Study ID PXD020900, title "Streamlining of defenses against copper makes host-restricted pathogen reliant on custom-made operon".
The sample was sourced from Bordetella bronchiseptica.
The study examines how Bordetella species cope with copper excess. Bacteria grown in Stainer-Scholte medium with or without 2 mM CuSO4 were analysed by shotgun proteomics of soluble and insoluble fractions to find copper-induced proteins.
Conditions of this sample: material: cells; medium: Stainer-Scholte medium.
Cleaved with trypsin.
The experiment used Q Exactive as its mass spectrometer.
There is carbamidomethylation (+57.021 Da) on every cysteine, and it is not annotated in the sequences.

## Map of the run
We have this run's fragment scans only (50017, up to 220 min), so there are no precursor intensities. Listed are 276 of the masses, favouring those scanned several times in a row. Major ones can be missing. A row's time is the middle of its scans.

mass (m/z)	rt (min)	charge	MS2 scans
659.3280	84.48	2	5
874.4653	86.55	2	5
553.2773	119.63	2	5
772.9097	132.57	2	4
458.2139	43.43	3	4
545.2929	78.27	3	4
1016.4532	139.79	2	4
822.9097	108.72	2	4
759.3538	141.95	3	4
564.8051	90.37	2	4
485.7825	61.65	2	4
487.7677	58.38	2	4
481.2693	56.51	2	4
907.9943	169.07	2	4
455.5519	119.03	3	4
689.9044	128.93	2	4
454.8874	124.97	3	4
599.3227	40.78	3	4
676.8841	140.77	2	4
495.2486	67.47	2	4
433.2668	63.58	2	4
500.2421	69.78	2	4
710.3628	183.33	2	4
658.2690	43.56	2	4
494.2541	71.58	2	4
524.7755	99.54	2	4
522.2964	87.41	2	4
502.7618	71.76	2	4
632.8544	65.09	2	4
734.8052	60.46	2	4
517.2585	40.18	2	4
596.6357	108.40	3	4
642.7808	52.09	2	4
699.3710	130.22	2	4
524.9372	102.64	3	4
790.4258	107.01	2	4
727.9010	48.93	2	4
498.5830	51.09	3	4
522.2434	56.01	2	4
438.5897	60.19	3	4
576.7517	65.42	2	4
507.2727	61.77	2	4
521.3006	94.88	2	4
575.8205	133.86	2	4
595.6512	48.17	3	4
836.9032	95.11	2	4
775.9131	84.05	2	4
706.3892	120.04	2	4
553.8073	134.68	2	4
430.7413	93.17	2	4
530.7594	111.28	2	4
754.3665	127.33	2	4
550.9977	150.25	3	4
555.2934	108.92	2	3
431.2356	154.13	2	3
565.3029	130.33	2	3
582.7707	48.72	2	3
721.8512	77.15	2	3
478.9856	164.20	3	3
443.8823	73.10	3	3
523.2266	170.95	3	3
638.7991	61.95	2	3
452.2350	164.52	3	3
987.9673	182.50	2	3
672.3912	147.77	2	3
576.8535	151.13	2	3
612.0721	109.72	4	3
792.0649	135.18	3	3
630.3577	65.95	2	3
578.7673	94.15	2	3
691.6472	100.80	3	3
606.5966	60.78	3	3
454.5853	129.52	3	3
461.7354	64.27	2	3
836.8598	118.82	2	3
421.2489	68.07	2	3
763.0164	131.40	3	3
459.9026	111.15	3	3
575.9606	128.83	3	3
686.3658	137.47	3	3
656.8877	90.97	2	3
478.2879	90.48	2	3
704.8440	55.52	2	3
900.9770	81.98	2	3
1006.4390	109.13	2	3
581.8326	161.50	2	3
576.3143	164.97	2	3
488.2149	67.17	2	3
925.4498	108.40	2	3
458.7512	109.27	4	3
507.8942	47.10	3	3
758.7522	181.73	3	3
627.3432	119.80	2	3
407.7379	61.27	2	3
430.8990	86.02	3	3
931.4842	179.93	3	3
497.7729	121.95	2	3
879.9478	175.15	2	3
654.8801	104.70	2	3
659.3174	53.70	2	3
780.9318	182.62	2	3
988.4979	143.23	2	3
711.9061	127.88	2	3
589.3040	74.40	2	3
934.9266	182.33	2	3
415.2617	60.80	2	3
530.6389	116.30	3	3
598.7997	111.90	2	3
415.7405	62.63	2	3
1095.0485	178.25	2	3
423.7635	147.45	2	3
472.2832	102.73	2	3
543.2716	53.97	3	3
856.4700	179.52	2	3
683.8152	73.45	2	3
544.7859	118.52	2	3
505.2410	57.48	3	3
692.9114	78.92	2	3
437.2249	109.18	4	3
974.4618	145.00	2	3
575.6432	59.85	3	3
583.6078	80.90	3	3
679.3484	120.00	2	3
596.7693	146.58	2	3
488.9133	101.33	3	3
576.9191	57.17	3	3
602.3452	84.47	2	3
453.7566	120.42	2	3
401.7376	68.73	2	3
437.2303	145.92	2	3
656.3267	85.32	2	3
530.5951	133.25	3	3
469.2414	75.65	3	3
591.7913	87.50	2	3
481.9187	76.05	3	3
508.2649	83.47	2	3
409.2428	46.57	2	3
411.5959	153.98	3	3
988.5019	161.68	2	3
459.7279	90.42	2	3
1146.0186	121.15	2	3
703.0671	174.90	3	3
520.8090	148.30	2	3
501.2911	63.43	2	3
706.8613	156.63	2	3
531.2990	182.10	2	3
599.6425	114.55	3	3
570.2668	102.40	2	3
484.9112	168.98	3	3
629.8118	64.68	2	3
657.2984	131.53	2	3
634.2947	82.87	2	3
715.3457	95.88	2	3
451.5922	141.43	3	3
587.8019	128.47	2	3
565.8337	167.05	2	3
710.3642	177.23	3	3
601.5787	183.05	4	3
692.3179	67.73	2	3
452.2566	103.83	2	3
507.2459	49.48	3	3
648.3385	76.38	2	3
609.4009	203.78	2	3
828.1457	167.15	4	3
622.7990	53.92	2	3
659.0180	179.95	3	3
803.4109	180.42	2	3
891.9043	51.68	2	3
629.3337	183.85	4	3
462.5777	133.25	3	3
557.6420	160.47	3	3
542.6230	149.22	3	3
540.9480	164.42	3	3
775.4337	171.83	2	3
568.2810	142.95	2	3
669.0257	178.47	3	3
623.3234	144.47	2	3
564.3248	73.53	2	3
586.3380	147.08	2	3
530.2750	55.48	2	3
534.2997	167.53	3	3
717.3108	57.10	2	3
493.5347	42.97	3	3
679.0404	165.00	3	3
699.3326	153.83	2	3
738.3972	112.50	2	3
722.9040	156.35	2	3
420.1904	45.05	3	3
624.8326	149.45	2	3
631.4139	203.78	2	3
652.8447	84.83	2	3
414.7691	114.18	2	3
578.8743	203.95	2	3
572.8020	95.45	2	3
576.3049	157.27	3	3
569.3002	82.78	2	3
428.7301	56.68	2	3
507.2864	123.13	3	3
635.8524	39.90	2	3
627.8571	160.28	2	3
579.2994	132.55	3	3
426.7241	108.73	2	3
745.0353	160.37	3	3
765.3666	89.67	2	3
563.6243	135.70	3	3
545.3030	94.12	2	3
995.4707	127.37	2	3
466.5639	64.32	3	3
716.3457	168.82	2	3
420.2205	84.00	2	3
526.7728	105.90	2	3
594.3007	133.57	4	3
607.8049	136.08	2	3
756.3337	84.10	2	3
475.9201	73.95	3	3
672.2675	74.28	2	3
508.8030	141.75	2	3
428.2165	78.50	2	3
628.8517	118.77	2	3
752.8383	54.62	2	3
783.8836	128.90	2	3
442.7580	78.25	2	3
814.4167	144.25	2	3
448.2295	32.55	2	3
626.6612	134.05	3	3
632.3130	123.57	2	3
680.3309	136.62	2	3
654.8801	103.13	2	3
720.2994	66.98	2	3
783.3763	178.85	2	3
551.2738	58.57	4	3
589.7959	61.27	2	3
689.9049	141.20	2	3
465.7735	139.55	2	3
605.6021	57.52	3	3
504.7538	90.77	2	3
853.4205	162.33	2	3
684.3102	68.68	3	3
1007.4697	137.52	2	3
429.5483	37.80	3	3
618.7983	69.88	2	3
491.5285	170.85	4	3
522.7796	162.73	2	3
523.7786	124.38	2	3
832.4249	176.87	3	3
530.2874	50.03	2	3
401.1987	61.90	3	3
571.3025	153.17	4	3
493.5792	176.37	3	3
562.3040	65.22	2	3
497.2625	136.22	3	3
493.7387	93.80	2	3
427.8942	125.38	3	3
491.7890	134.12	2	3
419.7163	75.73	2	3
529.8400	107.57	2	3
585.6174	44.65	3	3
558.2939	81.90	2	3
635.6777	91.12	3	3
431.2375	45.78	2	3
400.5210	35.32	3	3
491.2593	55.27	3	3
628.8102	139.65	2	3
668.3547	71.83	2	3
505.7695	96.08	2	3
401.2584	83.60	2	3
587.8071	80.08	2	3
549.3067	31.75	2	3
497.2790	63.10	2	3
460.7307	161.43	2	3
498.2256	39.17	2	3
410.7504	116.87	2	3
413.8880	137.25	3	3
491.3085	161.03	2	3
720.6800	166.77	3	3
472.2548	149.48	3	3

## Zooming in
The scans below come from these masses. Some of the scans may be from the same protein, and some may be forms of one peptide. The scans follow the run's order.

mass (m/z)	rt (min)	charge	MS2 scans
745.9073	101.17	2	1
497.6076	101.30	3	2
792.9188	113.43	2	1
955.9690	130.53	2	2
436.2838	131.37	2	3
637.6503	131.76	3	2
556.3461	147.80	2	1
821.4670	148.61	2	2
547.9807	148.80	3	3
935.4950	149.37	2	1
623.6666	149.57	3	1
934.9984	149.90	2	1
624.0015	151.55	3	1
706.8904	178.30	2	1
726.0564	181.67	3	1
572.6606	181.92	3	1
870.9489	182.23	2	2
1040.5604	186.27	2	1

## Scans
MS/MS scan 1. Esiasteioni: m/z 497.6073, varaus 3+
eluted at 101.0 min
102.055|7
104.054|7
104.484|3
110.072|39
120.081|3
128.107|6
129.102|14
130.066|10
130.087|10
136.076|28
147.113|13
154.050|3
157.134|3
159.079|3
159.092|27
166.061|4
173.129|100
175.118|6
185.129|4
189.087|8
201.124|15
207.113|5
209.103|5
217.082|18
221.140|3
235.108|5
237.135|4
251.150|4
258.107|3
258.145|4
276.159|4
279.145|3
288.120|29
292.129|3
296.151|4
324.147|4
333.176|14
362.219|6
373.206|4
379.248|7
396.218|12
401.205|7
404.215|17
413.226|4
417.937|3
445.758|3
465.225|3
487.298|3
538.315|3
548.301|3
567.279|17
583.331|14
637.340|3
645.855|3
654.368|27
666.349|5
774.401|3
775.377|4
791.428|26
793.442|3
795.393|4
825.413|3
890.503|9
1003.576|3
Interpretation: SLSEALVHAGIHTR
Reliability: 0.99
Next best: n/a
From: CTP synthase (pyrG, Q7WD72)
Peak identities:
a2	173.13
imm(H)	110.07
int(SEA)	288.12
y6	654.37
y7	791.43
int(SE)	217.08
b2	201.12
y5	583.33
y7^2+	396.22
y8	890.50
int(SE-CO)	189.09
imm(E)	102.06
int(LSEA)	401.21
y1	175.12
int(HA)	209.10
y3^2+	207.11
int(IH)	251.15
int(AL)	185.13
y3	413.23
int(VH)	237.14
int(AL-CO)	157.13
y8^2+	445.76
y12^2+	645.86
y6-NH3	637.34
y7-NH3	774.40
y9	1003.58
Apparently also in the isolation window: KIHWMEVYAGEK, charge 3, m/z 497.59; its peaks: y1 147.11, y3 333.18, b3 379.25, y4 404.22, y5 567.28, y6 666.35, y7 795.39, b6 825.41

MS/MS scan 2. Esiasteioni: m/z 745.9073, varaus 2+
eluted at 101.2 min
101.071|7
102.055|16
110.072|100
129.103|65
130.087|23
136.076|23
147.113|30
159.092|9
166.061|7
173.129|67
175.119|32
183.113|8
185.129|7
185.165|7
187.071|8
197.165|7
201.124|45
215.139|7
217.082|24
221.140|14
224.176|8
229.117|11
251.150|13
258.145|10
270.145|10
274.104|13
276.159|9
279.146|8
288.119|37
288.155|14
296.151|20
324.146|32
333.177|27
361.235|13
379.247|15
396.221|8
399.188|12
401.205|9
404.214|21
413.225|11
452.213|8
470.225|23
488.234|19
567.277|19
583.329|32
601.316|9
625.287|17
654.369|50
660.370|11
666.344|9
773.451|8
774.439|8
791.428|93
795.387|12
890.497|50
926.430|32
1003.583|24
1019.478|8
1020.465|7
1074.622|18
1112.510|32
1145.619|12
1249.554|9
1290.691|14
The same neutral mass as scan 1, in a different charge state and at about the same time. Recurring here: that scan's y1, y3, y5, y6, y7, y7^2+, y8 and y9.
Interpretation: SLSEALVHAGIHTR
Reliability: 0.99
Next best: n/a
From: CTP synthase (pyrG, Q7WD72)
Peak identities:
imm(H)	110.07
y7	791.43
a2	173.13
y6	654.37
y8	890.50
b2	201.12
int(SEA)	288.12
y1	175.12
y5	583.33
int(SE)	217.08
y9	1003.58
b5-H2O	470.23
b5	488.23
y10	1074.62
imm(E)	102.06
b3	288.16
y12	1290.69
int(IH)	251.15
b4-H2O	399.19
y3	413.23
b3-H2O	270.15
b6	601.32
int(LSEA)	401.21
y7^2+	396.22
b2-H2O	183.11
int(AL)	185.13
Apparently also in the isolation window: KIHWMEVYAGEK, charge 2, m/z 745.88; its peaks: y1 147.11, y3 333.18, b3 379.25, y4 404.21, y5 567.28, y6 666.34, y7 795.39, y8 926.43, y9 1112.51

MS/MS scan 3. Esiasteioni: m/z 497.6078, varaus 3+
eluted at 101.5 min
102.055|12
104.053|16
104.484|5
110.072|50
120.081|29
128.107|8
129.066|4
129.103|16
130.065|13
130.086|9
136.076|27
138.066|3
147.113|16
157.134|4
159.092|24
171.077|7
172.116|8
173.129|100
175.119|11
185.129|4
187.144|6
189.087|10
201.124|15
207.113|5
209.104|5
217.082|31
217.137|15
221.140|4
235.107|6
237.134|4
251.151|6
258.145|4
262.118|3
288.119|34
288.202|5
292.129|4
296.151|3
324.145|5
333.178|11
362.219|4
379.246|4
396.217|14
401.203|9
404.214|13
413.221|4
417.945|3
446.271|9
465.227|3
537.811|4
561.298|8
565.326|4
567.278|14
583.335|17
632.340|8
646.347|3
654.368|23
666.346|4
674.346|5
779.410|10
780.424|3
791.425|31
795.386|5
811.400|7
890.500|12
Same precursor as scan 1. The peaks in common include that scan's y1, y3, y3^2+, y5, y6, y7, y7^2+ and y8.
Interpretation: SLSEALVHAGIHTR
Reliability: 0.99
Next best: n/a
From: CTP synthase (pyrG, Q7WD72)
Peak identities:
a2	173.13
imm(H)	110.07
int(SEA)	288.12
y7	791.43
y6	654.37
y5	583.34
b2	201.12
y7^2+	396.22
imm(E)	102.06
y8	890.50
y1	175.12
int(LSEA)	401.20
y3^2+	207.11
y5-H2O	565.33
y3	413.22
y10^2+	537.81
Apparently also in the isolation window: KIHWMEVYAGEK, charge 3, m/z 497.59; its peaks: y1 147.11, y3 333.18, b3 379.25, y4 404.21, y5 567.28, y6 666.35, y7 795.39

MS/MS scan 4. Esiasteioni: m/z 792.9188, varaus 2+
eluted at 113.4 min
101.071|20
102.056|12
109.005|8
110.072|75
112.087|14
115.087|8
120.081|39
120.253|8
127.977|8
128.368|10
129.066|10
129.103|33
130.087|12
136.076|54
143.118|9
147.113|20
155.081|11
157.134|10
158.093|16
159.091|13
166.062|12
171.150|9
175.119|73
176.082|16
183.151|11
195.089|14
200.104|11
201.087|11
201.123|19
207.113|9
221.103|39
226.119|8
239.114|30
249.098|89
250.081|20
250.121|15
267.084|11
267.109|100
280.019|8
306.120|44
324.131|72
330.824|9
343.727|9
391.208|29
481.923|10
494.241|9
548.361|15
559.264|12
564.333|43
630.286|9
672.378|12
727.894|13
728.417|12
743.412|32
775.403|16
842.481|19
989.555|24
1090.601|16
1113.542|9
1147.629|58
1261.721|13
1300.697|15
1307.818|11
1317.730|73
Interpretation: EHGLGTFVAQQQLR isolated at M+1
Reliability: 0.99
Next best: n/a
From: DNA-binding helix-turn-helix protein (L490_4135, A0ABR4RHT5)
Peak identities:
b2	267.11
b2-H2O	249.10
imm(H)	110.07
y12	1317.73
y1	175.12
b3	324.13
y10	1147.63
b3-H2O	306.12
imm(F)	120.08
y6	743.41
a2	239.11
y8	989.56
imm(Q)	101.07
y7	842.48
y1-NH3	158.09
y9	1090.60
y12-NH3	1300.70
imm(R-NH3)	112.09
int(HG)	195.09
y13^2+	727.89
a1	102.06
y5	672.38
int(AQ)	200.10
b5	494.24

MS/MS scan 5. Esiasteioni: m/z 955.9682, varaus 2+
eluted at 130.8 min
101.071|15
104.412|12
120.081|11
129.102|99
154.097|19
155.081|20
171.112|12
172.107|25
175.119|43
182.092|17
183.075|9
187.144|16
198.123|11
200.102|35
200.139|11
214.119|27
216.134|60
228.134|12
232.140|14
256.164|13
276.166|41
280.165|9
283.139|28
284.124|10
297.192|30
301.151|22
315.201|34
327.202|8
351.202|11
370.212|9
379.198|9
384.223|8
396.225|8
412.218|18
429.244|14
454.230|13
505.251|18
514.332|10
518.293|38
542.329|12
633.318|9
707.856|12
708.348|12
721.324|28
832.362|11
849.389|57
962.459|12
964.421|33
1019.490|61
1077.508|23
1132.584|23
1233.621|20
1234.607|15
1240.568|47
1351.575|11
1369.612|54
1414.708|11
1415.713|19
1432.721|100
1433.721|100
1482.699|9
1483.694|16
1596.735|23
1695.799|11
Interpretation: SKVNIEYIDSEDIETR
Reliability: 0.99
Next best: n/a
From: CTP synthase (pyrG, Q7WD72)
Peak identities:
b2	216.13
y7	849.39
y11	1369.61
y10	1240.57
y1	175.12
y2	276.17
y4	518.29
b3	315.20
y8	964.42
b3-H2O	297.19
y13	1596.74
y9	1077.51
b4-NH3	412.22
b4	429.24
b5	542.33
y7-NH3	832.36
b2-H2O	198.12
y14	1695.80
a5	514.33
y5	633.32
y12	1482.70
int(VNI)	327.20

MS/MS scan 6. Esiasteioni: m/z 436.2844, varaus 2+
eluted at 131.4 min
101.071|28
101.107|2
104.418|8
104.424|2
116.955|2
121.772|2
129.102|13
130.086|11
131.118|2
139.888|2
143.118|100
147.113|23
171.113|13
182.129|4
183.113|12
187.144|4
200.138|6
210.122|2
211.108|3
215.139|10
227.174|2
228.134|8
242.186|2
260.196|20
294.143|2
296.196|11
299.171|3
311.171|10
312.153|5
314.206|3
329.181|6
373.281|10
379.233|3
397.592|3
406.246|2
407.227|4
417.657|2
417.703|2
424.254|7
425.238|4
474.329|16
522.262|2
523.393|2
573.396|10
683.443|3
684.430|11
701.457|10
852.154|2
Interpretation: GLQVTLLK
Reliability: 0.99
Next best: n/a
From: CTP synthase (pyrG, Q7WD72)
Peak identities:
a2	143.12
imm(Q)	101.07
y1	147.11
y2	260.20
y4	474.33
b2	171.11
y1-H2O	129.10
y1-NH3	130.09
y6-NH3	684.43
int(VTL-H2O)	296.20
int(QVT-H2O)	311.17
int(TL)	215.14
y6	701.46
y5	573.40
y3	373.28
int(QV)	228.13
int(QV-CO)	200.14
int(QVT)	329.18
int(TL-CO)	187.14
int(VTL)	314.21
y6-H2O	683.44
b3	299.17
y2-H2O	242.19
int(LL)	227.17
imm(K)	101.11

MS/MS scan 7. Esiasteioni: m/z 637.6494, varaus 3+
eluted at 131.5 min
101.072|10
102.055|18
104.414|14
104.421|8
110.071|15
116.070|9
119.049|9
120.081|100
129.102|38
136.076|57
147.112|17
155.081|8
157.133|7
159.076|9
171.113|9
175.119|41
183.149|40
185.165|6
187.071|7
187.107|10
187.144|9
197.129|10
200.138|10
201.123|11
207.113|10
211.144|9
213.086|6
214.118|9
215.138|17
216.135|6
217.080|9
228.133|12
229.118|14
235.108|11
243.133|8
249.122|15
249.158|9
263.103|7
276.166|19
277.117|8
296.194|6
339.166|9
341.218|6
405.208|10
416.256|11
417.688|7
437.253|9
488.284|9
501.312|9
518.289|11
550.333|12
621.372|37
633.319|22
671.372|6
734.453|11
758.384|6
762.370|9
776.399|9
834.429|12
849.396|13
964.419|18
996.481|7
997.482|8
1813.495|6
Same neutral mass as scan 5, at another charge. The peaks in common include scan 5's b2, y1, y2, y4, y5, y7 and y8.
Interpretation: SKVNIEYIDSEDIETR
Reliability: 0.99
Next best: n/a
From: CTP synthase (pyrG, Q7WD72)
Peak identities:
imm(Y)	136.08
y1	175.12
y5	633.32
y2	276.17
y8	964.42
imm(E)	102.06
y7	849.40
b7	834.43
y4	518.29
y3	405.21
b6	671.37
b2	216.14

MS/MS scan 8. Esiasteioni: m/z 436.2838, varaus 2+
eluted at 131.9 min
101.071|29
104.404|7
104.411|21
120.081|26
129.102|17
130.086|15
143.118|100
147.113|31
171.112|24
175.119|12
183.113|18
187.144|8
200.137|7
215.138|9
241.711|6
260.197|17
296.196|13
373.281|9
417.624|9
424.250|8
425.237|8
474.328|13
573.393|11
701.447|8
Same precursor as scan 6. Shared peaks include scan 6's b2, y1, y2, y3, y4, y5 and y6.
Interpretation: GLQVTLLK
Reliability: 0.99
Next best: n/a
From: CTP synthase (pyrG, Q7WD72)
Peak identities:
a2	143.12
y1	147.11
imm(Q)	101.07
b2	171.11
y2	260.20
y1-H2O	129.10
y1-NH3	130.09
y4	474.33
y5	573.39
y3	373.28
int(TL)	215.14
int(TL-CO)	187.14
y6	701.45

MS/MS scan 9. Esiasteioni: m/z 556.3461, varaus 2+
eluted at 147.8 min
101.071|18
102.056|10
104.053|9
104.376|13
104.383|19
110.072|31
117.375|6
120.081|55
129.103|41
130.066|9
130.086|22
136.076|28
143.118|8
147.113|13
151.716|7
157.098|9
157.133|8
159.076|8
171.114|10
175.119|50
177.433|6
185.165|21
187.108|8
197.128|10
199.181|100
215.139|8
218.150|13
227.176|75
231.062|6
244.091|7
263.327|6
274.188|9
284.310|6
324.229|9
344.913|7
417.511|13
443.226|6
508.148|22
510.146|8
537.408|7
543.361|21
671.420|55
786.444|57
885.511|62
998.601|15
Interpretation: ILVDQGLVVR
Reliability: 0.99
Next best: n/a
From: DNA-binding helix-turn-helix protein (L490_4135, A0ABR4RHT5)
Peak identities:
a2	199.18
b2	227.18
y8	885.51
y7	786.44
y6	671.42
y1	175.12
y5	543.36
imm(Q)	101.07
y9	998.60
int(GL)	171.11
y2	274.19
int(GL-CO)	143.12
int(DQ)	244.09

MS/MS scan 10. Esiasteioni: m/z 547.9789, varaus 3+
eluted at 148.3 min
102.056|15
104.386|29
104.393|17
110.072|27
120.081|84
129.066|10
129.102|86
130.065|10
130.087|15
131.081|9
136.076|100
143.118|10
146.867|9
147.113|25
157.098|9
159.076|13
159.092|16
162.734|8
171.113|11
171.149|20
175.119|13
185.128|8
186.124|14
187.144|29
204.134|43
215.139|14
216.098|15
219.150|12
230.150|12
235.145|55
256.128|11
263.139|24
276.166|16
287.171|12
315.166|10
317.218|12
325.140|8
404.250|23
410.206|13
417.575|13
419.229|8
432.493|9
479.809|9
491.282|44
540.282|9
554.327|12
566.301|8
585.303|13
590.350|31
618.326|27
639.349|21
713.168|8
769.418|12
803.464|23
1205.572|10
Interpretation: TKYVFVTGGVVSSLGK
Reliability: 0.98
Next best: n/a
From: CTP synthase (pyrG, Q7WD72)
Peak identities:
imm(Y)	136.08
y1-H2O	129.10
imm(F)	120.08
y5	491.28
y2	204.13
y6	590.35
y1	147.11
y4	404.25
y9	803.46
b5	639.35
int(TGG)	216.10
y1-NH3	130.09
y2-H2O	186.12
int(YVF)	410.21
b2	230.15
y3	317.22
int(VTGG)	315.17

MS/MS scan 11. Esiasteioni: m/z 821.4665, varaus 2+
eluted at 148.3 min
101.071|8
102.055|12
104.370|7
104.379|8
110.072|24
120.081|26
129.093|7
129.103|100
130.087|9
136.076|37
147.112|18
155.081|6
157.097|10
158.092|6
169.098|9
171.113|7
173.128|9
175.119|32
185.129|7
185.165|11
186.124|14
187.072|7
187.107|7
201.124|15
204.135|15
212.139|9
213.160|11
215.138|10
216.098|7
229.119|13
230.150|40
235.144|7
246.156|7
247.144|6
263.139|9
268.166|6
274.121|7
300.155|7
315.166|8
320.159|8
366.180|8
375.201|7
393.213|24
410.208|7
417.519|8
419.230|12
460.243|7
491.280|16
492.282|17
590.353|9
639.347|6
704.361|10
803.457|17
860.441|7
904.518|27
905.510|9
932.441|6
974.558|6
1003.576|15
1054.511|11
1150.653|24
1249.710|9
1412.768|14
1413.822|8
The same neutral mass as scan 10, at another charge and at about the same time. The peaks in common include that scan's b2, b5, y1, y2, y5, y6 and y9.
Interpretation: TKYVFVTGGVVSSLGK
Reliability: 0.99
Next best: n/a
From: CTP synthase (pyrG, Q7WD72)
Peak identities:
y1-H2O	129.10
b2	230.15
imm(Y)	136.08
y10	904.52
imm(F)	120.08
y12	1150.65
b3	393.21
y1	147.11
b4	492.28
y9	803.46
y5	491.28
y2	204.14
y11	1003.58
int(VT)	201.12
y14	1412.77
y2-H2O	186.12
int(GV)	157.10
y1-NH3	130.09
y13	1249.71
int(YV)	263.14
int(VT-CO)	173.13
b2-H2O	212.14
y6	590.35
int(VTGG)	315.17
b3-H2O	375.20
y2-NH3	187.11
int(LG)	171.11
int(YV-CO)	235.14
int(YVF)	410.21
int(TGG)	216.10
b5	639.35
int(VF)	247.14

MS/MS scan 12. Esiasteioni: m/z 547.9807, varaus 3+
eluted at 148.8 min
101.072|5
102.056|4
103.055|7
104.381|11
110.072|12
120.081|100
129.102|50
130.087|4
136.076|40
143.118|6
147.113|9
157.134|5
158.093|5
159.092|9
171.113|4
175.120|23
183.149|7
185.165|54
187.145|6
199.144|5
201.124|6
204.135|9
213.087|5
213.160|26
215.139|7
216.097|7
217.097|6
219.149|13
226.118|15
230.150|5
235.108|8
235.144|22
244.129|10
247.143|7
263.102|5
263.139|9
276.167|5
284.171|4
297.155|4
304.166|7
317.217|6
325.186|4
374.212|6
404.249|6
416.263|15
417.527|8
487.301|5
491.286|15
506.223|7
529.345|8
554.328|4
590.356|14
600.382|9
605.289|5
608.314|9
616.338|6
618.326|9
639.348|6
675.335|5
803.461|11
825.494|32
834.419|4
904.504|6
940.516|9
The same neutral mass as scan 11, in a different charge state and at about the same time. The peaks in common include scan 11's b2, b5, y1, y2, y5, y6, y9 and y10.
Interpretation: TKYVFVTGGVVSSLGK
Reliability: 0.99
Next best: n/a
From: CTP synthase (pyrG, Q7WD72)
Peak identities:
imm(F)	120.08
y1-H2O	129.10
imm(Y)	136.08
y5	491.29
y6	590.36
y9	803.46
y1	147.11
y2	204.14
int(TGG)	216.10
y10	904.50
y3	317.22
b5	639.35
y4	404.25
b2	230.15
y1-NH3	130.09

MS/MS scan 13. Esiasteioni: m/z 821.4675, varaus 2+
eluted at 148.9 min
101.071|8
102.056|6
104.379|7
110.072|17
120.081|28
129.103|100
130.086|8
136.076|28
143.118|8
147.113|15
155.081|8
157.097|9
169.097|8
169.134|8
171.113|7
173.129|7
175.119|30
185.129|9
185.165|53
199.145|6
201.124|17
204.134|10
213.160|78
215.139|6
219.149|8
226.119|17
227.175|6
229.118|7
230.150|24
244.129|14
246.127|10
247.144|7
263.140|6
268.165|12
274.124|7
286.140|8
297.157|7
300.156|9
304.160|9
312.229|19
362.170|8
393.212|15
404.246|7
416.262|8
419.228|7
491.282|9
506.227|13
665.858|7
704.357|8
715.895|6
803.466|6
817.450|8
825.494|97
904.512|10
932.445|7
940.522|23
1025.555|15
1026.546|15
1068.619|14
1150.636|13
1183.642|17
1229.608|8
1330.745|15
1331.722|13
Same neutral mass as scan 12, in a different charge state and at about the same time. Shared peaks include scan 12's b2, y1, y2, y4, y5, y9 and y10.
Interpretation: TKYVFVTGGVVSSLGK
Reliability: 0.95
Next best: n/a
From: CTP synthase (pyrG, Q7WD72)
Peak identities:
y1-H2O	129.10
imm(Y)	136.08
imm(F)	120.08
b2	230.15
b3	393.21
y1	147.11
y12	1150.64
y10	904.51
y2	204.13
y5	491.28
y1-NH3	130.09
y4	404.25
y9	803.47
Apparently also in the isolation window: LVVFDKDPQAIAVAR, charge 2, m/z 821.47; its peaks: y1 175.12, b2 213.16, b3 312.23, y4 416.26, b7 817.45, y8 825.49, y9 940.52, y10 1068.62, y11 1183.64

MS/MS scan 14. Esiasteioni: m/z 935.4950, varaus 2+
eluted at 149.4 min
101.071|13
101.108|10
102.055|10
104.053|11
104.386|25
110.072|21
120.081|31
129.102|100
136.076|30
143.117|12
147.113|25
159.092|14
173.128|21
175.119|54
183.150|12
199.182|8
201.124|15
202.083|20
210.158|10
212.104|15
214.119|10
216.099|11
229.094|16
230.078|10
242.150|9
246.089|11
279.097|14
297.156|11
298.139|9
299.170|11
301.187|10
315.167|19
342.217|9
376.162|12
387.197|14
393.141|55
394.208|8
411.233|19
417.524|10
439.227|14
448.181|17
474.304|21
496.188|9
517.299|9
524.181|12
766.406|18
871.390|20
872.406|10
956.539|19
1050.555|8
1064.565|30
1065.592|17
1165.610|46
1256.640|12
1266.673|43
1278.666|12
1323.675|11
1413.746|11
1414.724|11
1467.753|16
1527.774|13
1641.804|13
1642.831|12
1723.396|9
Interpretation: KVNNFTTGQIYESVLR isolated at M+1
Reliability: 0.99
Next best: n/a
From: CTP synthase (pyrG, Q7WD72)
Peak identities:
y1	175.12
y10	1165.61
y11	1266.67
imm(F)	120.08
imm(Y)	136.08
y9	1064.57
y4	474.30
y6	766.41
b4-NH3	439.23
y14	1641.80
imm(Q)	101.07
y13	1527.77
int(NNF)	376.16
y12	1413.75
int(GQI)	299.17
b2-H2O	210.16
a1	101.11
imm(E)	102.06
b3	342.22

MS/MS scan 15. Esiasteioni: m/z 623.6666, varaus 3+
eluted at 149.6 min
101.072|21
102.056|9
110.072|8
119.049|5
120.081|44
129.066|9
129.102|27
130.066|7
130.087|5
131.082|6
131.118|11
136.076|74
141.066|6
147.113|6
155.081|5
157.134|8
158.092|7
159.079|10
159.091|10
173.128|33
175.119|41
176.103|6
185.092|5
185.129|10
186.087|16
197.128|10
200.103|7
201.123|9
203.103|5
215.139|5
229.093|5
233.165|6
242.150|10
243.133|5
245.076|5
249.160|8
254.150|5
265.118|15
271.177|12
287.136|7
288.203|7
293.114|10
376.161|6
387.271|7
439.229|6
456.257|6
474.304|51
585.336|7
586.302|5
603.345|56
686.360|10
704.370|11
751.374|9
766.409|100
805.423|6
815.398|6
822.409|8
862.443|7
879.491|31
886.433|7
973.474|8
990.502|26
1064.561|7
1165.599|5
Interpretation: KVNNFTTGQIYESVLR
Reliability: 0.99
Next best: n/a
From: CTP synthase (pyrG, Q7WD72)
Peak identities:
y6	766.41
imm(Y)	136.08
y5	603.35
y4	474.30
imm(F)	120.08
y1	175.12
y7	879.49
b9	990.50
imm(Q)	101.07
int(GQ)	186.09
int(YE-CO)	265.12
y2-NH3	271.18
b6	704.37
int(YE)	293.11
int(QI)	242.15
b6-H2O	686.36
imm(E)	102.06
b9-NH3	973.47
b8	862.44
int(TGQ)	287.14
y2	288.20
y9	1064.56
y3	387.27
y1-NH3	158.09
y5-H2O	585.34
b4	456.26
b4-NH3	439.23
b7	805.42
int(NNF)	376.16
int(NN)	229.09
int(TT-H2O)	185.09
b5-NH3	586.30
int(TT)	203.10

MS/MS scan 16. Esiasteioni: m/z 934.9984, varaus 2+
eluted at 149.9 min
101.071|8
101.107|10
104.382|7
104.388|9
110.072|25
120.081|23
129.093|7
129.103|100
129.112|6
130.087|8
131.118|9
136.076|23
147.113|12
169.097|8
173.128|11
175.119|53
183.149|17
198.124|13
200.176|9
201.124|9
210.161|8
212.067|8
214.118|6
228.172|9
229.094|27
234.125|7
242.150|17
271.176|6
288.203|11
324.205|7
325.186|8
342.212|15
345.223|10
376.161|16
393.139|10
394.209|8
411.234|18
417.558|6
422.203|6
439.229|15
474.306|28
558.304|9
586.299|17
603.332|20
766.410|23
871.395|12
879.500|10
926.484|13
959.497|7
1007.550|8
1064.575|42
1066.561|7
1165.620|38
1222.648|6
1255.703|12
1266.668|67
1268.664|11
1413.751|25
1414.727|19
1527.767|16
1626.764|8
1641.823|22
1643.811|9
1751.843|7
Same neutral mass as scan 15, in a different charge state and at about the same time. Shared peaks include scan 15's y1, y2, y4, y6, y7 and y9.
Interpretation: KVNNFTTGQIYESVLR
Reliability: 0.99
Next best: n/a
From: CTP synthase (pyrG, Q7WD72)
Peak identities:
b11	1266.67
y1	175.12
y9	1064.58
y10	1165.62
y4	474.31
int(NN)	229.09
y12	1413.75
y6	766.41
imm(F)	120.08
imm(Y)	136.08
y14	1641.82
b5	603.33
b5-NH3	586.30
int(QI)	242.15
y13	1527.77
int(NNF)	376.16
b3	342.21
b4-NH3	439.23
parent-NH3^2+	926.48
y2	288.20
y7	879.50
a1	101.11
a2	200.18
b2	228.17
y8	1007.55
b2-H2O	210.16
b3-NH3	325.19
imm(Q)	101.07
b3-H2O	324.21
imm(R)	129.11
int(VN)	214.12
y2-NH3	271.18

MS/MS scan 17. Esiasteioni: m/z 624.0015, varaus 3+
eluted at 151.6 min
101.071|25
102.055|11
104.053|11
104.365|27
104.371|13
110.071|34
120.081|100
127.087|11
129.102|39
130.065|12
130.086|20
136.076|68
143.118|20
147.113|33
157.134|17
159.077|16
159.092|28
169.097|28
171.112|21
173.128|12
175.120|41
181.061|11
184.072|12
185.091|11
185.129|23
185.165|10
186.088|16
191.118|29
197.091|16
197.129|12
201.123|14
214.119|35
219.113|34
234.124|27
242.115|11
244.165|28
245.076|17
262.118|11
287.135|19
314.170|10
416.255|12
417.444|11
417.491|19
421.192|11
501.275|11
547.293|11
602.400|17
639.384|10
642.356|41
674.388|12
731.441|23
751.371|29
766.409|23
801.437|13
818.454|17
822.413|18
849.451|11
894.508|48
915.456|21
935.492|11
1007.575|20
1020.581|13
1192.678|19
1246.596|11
Interpretation: VNNFTTGQIYESVLRK isolated at M+1
Reliability: 0.90
Next best: n/a
From: CTP synthase (pyrG, Q7WD72)
Peak identities:
imm(F)	120.08
imm(Y)	136.08
y7	894.51
y1-H2O	129.10
b2	214.12
y1	147.11
imm(Q)	101.07
y6	731.44
y1-NH3	130.09
y10	1192.68
int(TGQ)	287.14
y5	602.40
b2-NH3	197.09
imm(E)	102.06

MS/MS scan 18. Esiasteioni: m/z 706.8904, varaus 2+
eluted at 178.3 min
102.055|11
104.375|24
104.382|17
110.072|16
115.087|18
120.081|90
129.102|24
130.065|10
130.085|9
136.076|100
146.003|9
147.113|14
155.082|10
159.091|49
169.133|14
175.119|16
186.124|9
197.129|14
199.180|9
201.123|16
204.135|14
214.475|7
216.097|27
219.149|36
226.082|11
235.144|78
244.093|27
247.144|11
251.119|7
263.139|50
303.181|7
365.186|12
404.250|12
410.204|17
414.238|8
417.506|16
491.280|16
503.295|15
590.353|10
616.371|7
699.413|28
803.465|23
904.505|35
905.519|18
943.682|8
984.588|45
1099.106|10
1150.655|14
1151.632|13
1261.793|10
Against scan 10, this peptide measures about 229.15 Da lighter. Recurring here: that scan's y1, y2, y4, y5, y6 and y9. Shifted by that mass: that scan's b5 to 410.20 (b3 here).
Interpretation: YVFVTGGVVSSLGK
Reliability: 0.99
Next best: n/a
From: CTP synthase (pyrG, Q7WD72)
Peak identities:
imm(Y)	136.08
imm(F)	120.08
a2	235.14
b2	263.14
int(VF-CO)	219.15
y10	904.51
int(TGG)	216.10
y1-H2O	129.10
y9	803.47
b3	410.20
y5	491.28
int(VT)	201.12
y2	204.14
y1	147.11
y12	1150.66
y4	404.25
int(VF)	247.14
y6	590.35
y2-H2O	186.12
y1-NH3	130.09

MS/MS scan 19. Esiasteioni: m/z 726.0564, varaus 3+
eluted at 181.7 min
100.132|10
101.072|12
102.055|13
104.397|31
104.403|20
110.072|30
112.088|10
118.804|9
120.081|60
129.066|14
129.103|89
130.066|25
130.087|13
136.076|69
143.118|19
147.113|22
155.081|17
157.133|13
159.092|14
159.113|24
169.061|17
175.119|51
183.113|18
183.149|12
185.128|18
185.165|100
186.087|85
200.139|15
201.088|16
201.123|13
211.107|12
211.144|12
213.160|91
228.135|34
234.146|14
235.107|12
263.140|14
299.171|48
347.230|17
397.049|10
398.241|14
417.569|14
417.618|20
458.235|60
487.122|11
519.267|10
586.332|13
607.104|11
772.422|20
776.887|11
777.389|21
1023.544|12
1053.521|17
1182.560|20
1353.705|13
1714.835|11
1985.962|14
Interpretation: LVLNAIAEGIESGHWKPGER
Reliability: 0.90
Next best: n/a
From: DNA-binding helix-turn-helix protein (L490_4135, A0ABR4RHT5)
Peak identities:
a2	185.17
b2	213.16
y4	458.24
y1	175.12
int(LNA)	299.17
imm(H)	110.07
y10	1182.56
y9	1053.52
imm(W)	159.09
int(VLNA)	398.24
imm(E)	102.06
y5	586.33
y14^2+	776.89
imm(R-NH3)	112.09

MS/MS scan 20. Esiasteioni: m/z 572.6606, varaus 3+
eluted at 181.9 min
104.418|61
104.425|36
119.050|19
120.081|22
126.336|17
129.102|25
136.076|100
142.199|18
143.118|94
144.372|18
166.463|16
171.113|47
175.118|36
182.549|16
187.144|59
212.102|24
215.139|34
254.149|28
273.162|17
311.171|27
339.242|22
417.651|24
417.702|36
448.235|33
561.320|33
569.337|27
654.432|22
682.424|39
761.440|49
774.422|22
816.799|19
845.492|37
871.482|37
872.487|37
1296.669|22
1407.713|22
Interpretation: LREIGIYPNVLLCR
Reliability: 0.99
Next best: n/a
From: CTP synthase (pyrG, Q7WD72)
Peak identities:
imm(Y)	136.08
b6	682.42
y7 M+1	872.49
b7	845.49
y7	871.48
y1	175.12
y3	448.24
y4	561.32
int(PNV)	311.17
b5	569.34
y6	774.42
a6	654.43

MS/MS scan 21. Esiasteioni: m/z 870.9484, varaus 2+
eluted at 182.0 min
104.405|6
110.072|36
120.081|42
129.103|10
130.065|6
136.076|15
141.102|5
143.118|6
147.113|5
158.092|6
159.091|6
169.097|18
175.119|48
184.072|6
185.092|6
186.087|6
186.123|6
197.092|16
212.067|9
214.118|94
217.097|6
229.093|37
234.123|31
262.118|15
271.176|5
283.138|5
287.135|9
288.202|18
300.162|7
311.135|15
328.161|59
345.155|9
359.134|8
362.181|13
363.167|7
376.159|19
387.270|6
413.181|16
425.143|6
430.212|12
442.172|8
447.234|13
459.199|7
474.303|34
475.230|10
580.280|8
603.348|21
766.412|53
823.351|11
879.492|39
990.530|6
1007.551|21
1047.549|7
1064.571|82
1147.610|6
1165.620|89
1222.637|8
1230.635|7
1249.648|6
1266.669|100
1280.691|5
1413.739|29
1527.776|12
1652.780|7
Compared with scan 15, this peptide measures about 128.10 Da lighter. The peaks in common include that scan's y1, y2, y3, y4, y5, y6, y7 and y9. Moved by the same mass: that scan's b4 to 328.16 (b3 here).
Interpretation: VNNFTTGQIYESVLR
Reliability: 0.99
Next best: n/a
From: CTP synthase (pyrG, Q7WD72)
Peak identities:
y11	1266.67
b2	214.12
y10	1165.62
y9	1064.57
b3	328.16
y6	766.41
y1	175.12
imm(F)	120.08
y7	879.49
int(NN)	229.09
y4	474.30
int(NF-CO)	234.12
y12	1413.74
y5	603.35
y8	1007.55
int(NNF)	376.16
y2	288.20
b2-NH3	197.09
imm(Y)	136.08
int(NF)	262.12
b3-NH3	311.14
a4	447.23
y13	1527.78
b4	475.23
int(TGQ)	287.14
int(NFT-H2O)	345.16
int(NFT)	363.17
y9-NH3	1047.55
y3	387.27
a2	186.12
y8-NH3	990.53
int(GQ)	186.09
y10-H2O	1147.61
y1-NH3	158.09
y11-NH3	1249.65
y2-NH3	271.18

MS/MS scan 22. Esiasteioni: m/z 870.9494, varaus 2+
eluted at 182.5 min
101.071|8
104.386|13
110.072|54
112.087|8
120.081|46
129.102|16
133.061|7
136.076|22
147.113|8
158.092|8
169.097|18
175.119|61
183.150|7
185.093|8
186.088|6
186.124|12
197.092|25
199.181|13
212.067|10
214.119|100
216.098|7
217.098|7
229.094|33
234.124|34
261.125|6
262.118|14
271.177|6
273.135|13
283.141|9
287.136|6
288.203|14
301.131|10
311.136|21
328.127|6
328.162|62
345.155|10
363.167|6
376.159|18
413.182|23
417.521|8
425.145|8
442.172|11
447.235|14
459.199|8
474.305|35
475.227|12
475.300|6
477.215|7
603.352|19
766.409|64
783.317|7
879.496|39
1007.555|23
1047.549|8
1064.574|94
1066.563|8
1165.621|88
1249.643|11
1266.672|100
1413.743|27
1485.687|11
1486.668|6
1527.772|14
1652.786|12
Same precursor as scan 21. Shared peaks include scan 21's y6, y7, y8, y9, y10, y11, y12 and y13.
Interpretation: VNNFTTGQIYESVLR
Reliability: 0.99
Next best: n/a
From: CTP synthase (pyrG, Q7WD72)
Peak identities:
b2	214.12
y11	1266.67
y9	1064.57
y10	1165.62
y6	766.41
b3	328.16
y1	175.12
imm(F)	120.08
y7	879.50
y4	474.31
int(NF-CO)	234.12
int(NN)	229.09
y12	1413.74
b2-NH3	197.09
y8	1007.56
imm(Y)	136.08
b3-NH3	311.14
y5	603.35
int(NNF)	376.16
a4	447.24
y13	1527.77
y2	288.20
int(NF)	262.12
a2	186.12
b4	475.23
y11-NH3	1249.64
int(NFT-H2O)	345.16
y9-NH3	1047.55
imm(Q)	101.07
imm(R-NH3)	112.09
y1-NH3	158.09
int(GQ)	186.09
int(NFT)	363.17
y2-NH3	271.18
int(TGQ)	287.14

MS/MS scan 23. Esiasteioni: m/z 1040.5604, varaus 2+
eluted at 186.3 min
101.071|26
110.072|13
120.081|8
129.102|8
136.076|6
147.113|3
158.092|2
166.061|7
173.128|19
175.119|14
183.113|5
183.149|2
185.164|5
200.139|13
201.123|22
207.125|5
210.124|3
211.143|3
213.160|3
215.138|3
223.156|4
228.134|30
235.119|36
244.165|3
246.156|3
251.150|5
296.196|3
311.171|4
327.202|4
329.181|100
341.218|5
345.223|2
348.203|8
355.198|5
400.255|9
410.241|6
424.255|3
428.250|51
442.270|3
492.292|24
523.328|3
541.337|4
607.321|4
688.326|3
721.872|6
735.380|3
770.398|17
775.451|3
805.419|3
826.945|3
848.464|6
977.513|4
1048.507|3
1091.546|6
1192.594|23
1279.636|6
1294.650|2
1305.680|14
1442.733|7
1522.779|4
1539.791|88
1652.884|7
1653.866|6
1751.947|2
Interpretation: TVQVIPHITNEIQDFVAR
Reliability: 0.99
Next best: n/a
From: CTP synthase (pyrG, Q7WD72)
Peak identities:
b3	329.18
y13	1539.79
b4	428.25
int(PH)	235.12
int(VQ)	228.13
imm(Q)	101.07
y4	492.29
y10	1192.59
b2	201.12
a2	173.13
y13^2+	770.40
y11	1305.68
y1	175.12
imm(H)	110.07
int(VQ-CO)	200.14
a4	400.26
imm(F)	120.08
int(IPH)	348.20
y12	1442.73
y14	1652.88
y7	848.46
y12^2+	721.87
y9	1091.55
b4-H2O	410.24
b2-H2O	183.11
int(PH-CO)	207.13
int(HI)	251.15
int(VI-CO)	185.16
int(QVI)	341.22
b5	541.34
b3-H2O	311.17
y13-NH3	1522.78
int(HI-CO)	223.16
y8	977.51
y5	607.32
int(VQV)	327.20
b7	775.45
int(IP)	211.14
int(VI)	213.16
y6	735.38
y14^2+	826.95
int(IT)	215.14
y2	246.16
b5-H2O	523.33
y15	1751.95
int(IP-CO)	183.15
y3	345.22
y1-NH3	158.09

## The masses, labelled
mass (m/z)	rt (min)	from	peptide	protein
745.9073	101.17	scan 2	SLSEALVHAGIHTR	pyrG
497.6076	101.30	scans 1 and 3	SLSEALVHAGIHTR	pyrG
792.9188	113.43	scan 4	EHGLGTFVAQQQLR isolated at M+1	DNA-binding helix-turn-helix protein (A0ABR4RHT5)
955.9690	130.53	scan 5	SKVNIEYIDSEDIETR	pyrG
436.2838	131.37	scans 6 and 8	GLQVTLLK	pyrG
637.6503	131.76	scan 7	SKVNIEYIDSEDIETR	pyrG
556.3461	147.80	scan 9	ILVDQGLVVR	DNA-binding helix-turn-helix protein (A0ABR4RHT5)
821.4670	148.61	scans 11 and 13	TKYVFVTGGVVSSLGK	pyrG
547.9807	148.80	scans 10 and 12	TKYVFVTGGVVSSLGK	pyrG
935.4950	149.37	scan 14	KVNNFTTGQIYESVLR isolated at M+1	pyrG
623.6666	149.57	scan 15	KVNNFTTGQIYESVLR	pyrG
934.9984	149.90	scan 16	KVNNFTTGQIYESVLR	pyrG
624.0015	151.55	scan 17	VNNFTTGQIYESVLRK isolated at M+1	pyrG
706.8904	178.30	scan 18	YVFVTGGVVSSLGK	pyrG
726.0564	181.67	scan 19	LVLNAIAEGIESGHWKPGER	DNA-binding helix-turn-helix protein (A0ABR4RHT5)
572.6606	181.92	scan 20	LREIGIYPNVLLCR	pyrG
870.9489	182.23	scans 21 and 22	VNNFTTGQIYESVLR	pyrG
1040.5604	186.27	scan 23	TVQVIPHITNEIQDFVAR	pyrG

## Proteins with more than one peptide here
- Scans 1, 2, 3, 5, 6, 7, 8, 10, 11, 12, 13, 14, 15, 16, 17, 18, 20, 21, 22 and 23: 10 peptides of CTP synthase (pyrG, Q7WD72). These scans cover residues 2-17, 32-39, 85-101, 111-128, 202-215 and 311-340 of its 550 residues.
- Scans 4, 9 and 19: 3 peptides of DNA-binding helix-turn-helix protein (L490_4135, A0ABR4RHT5). These scans cover residues 41-60 and 84-107 of its 274 residues.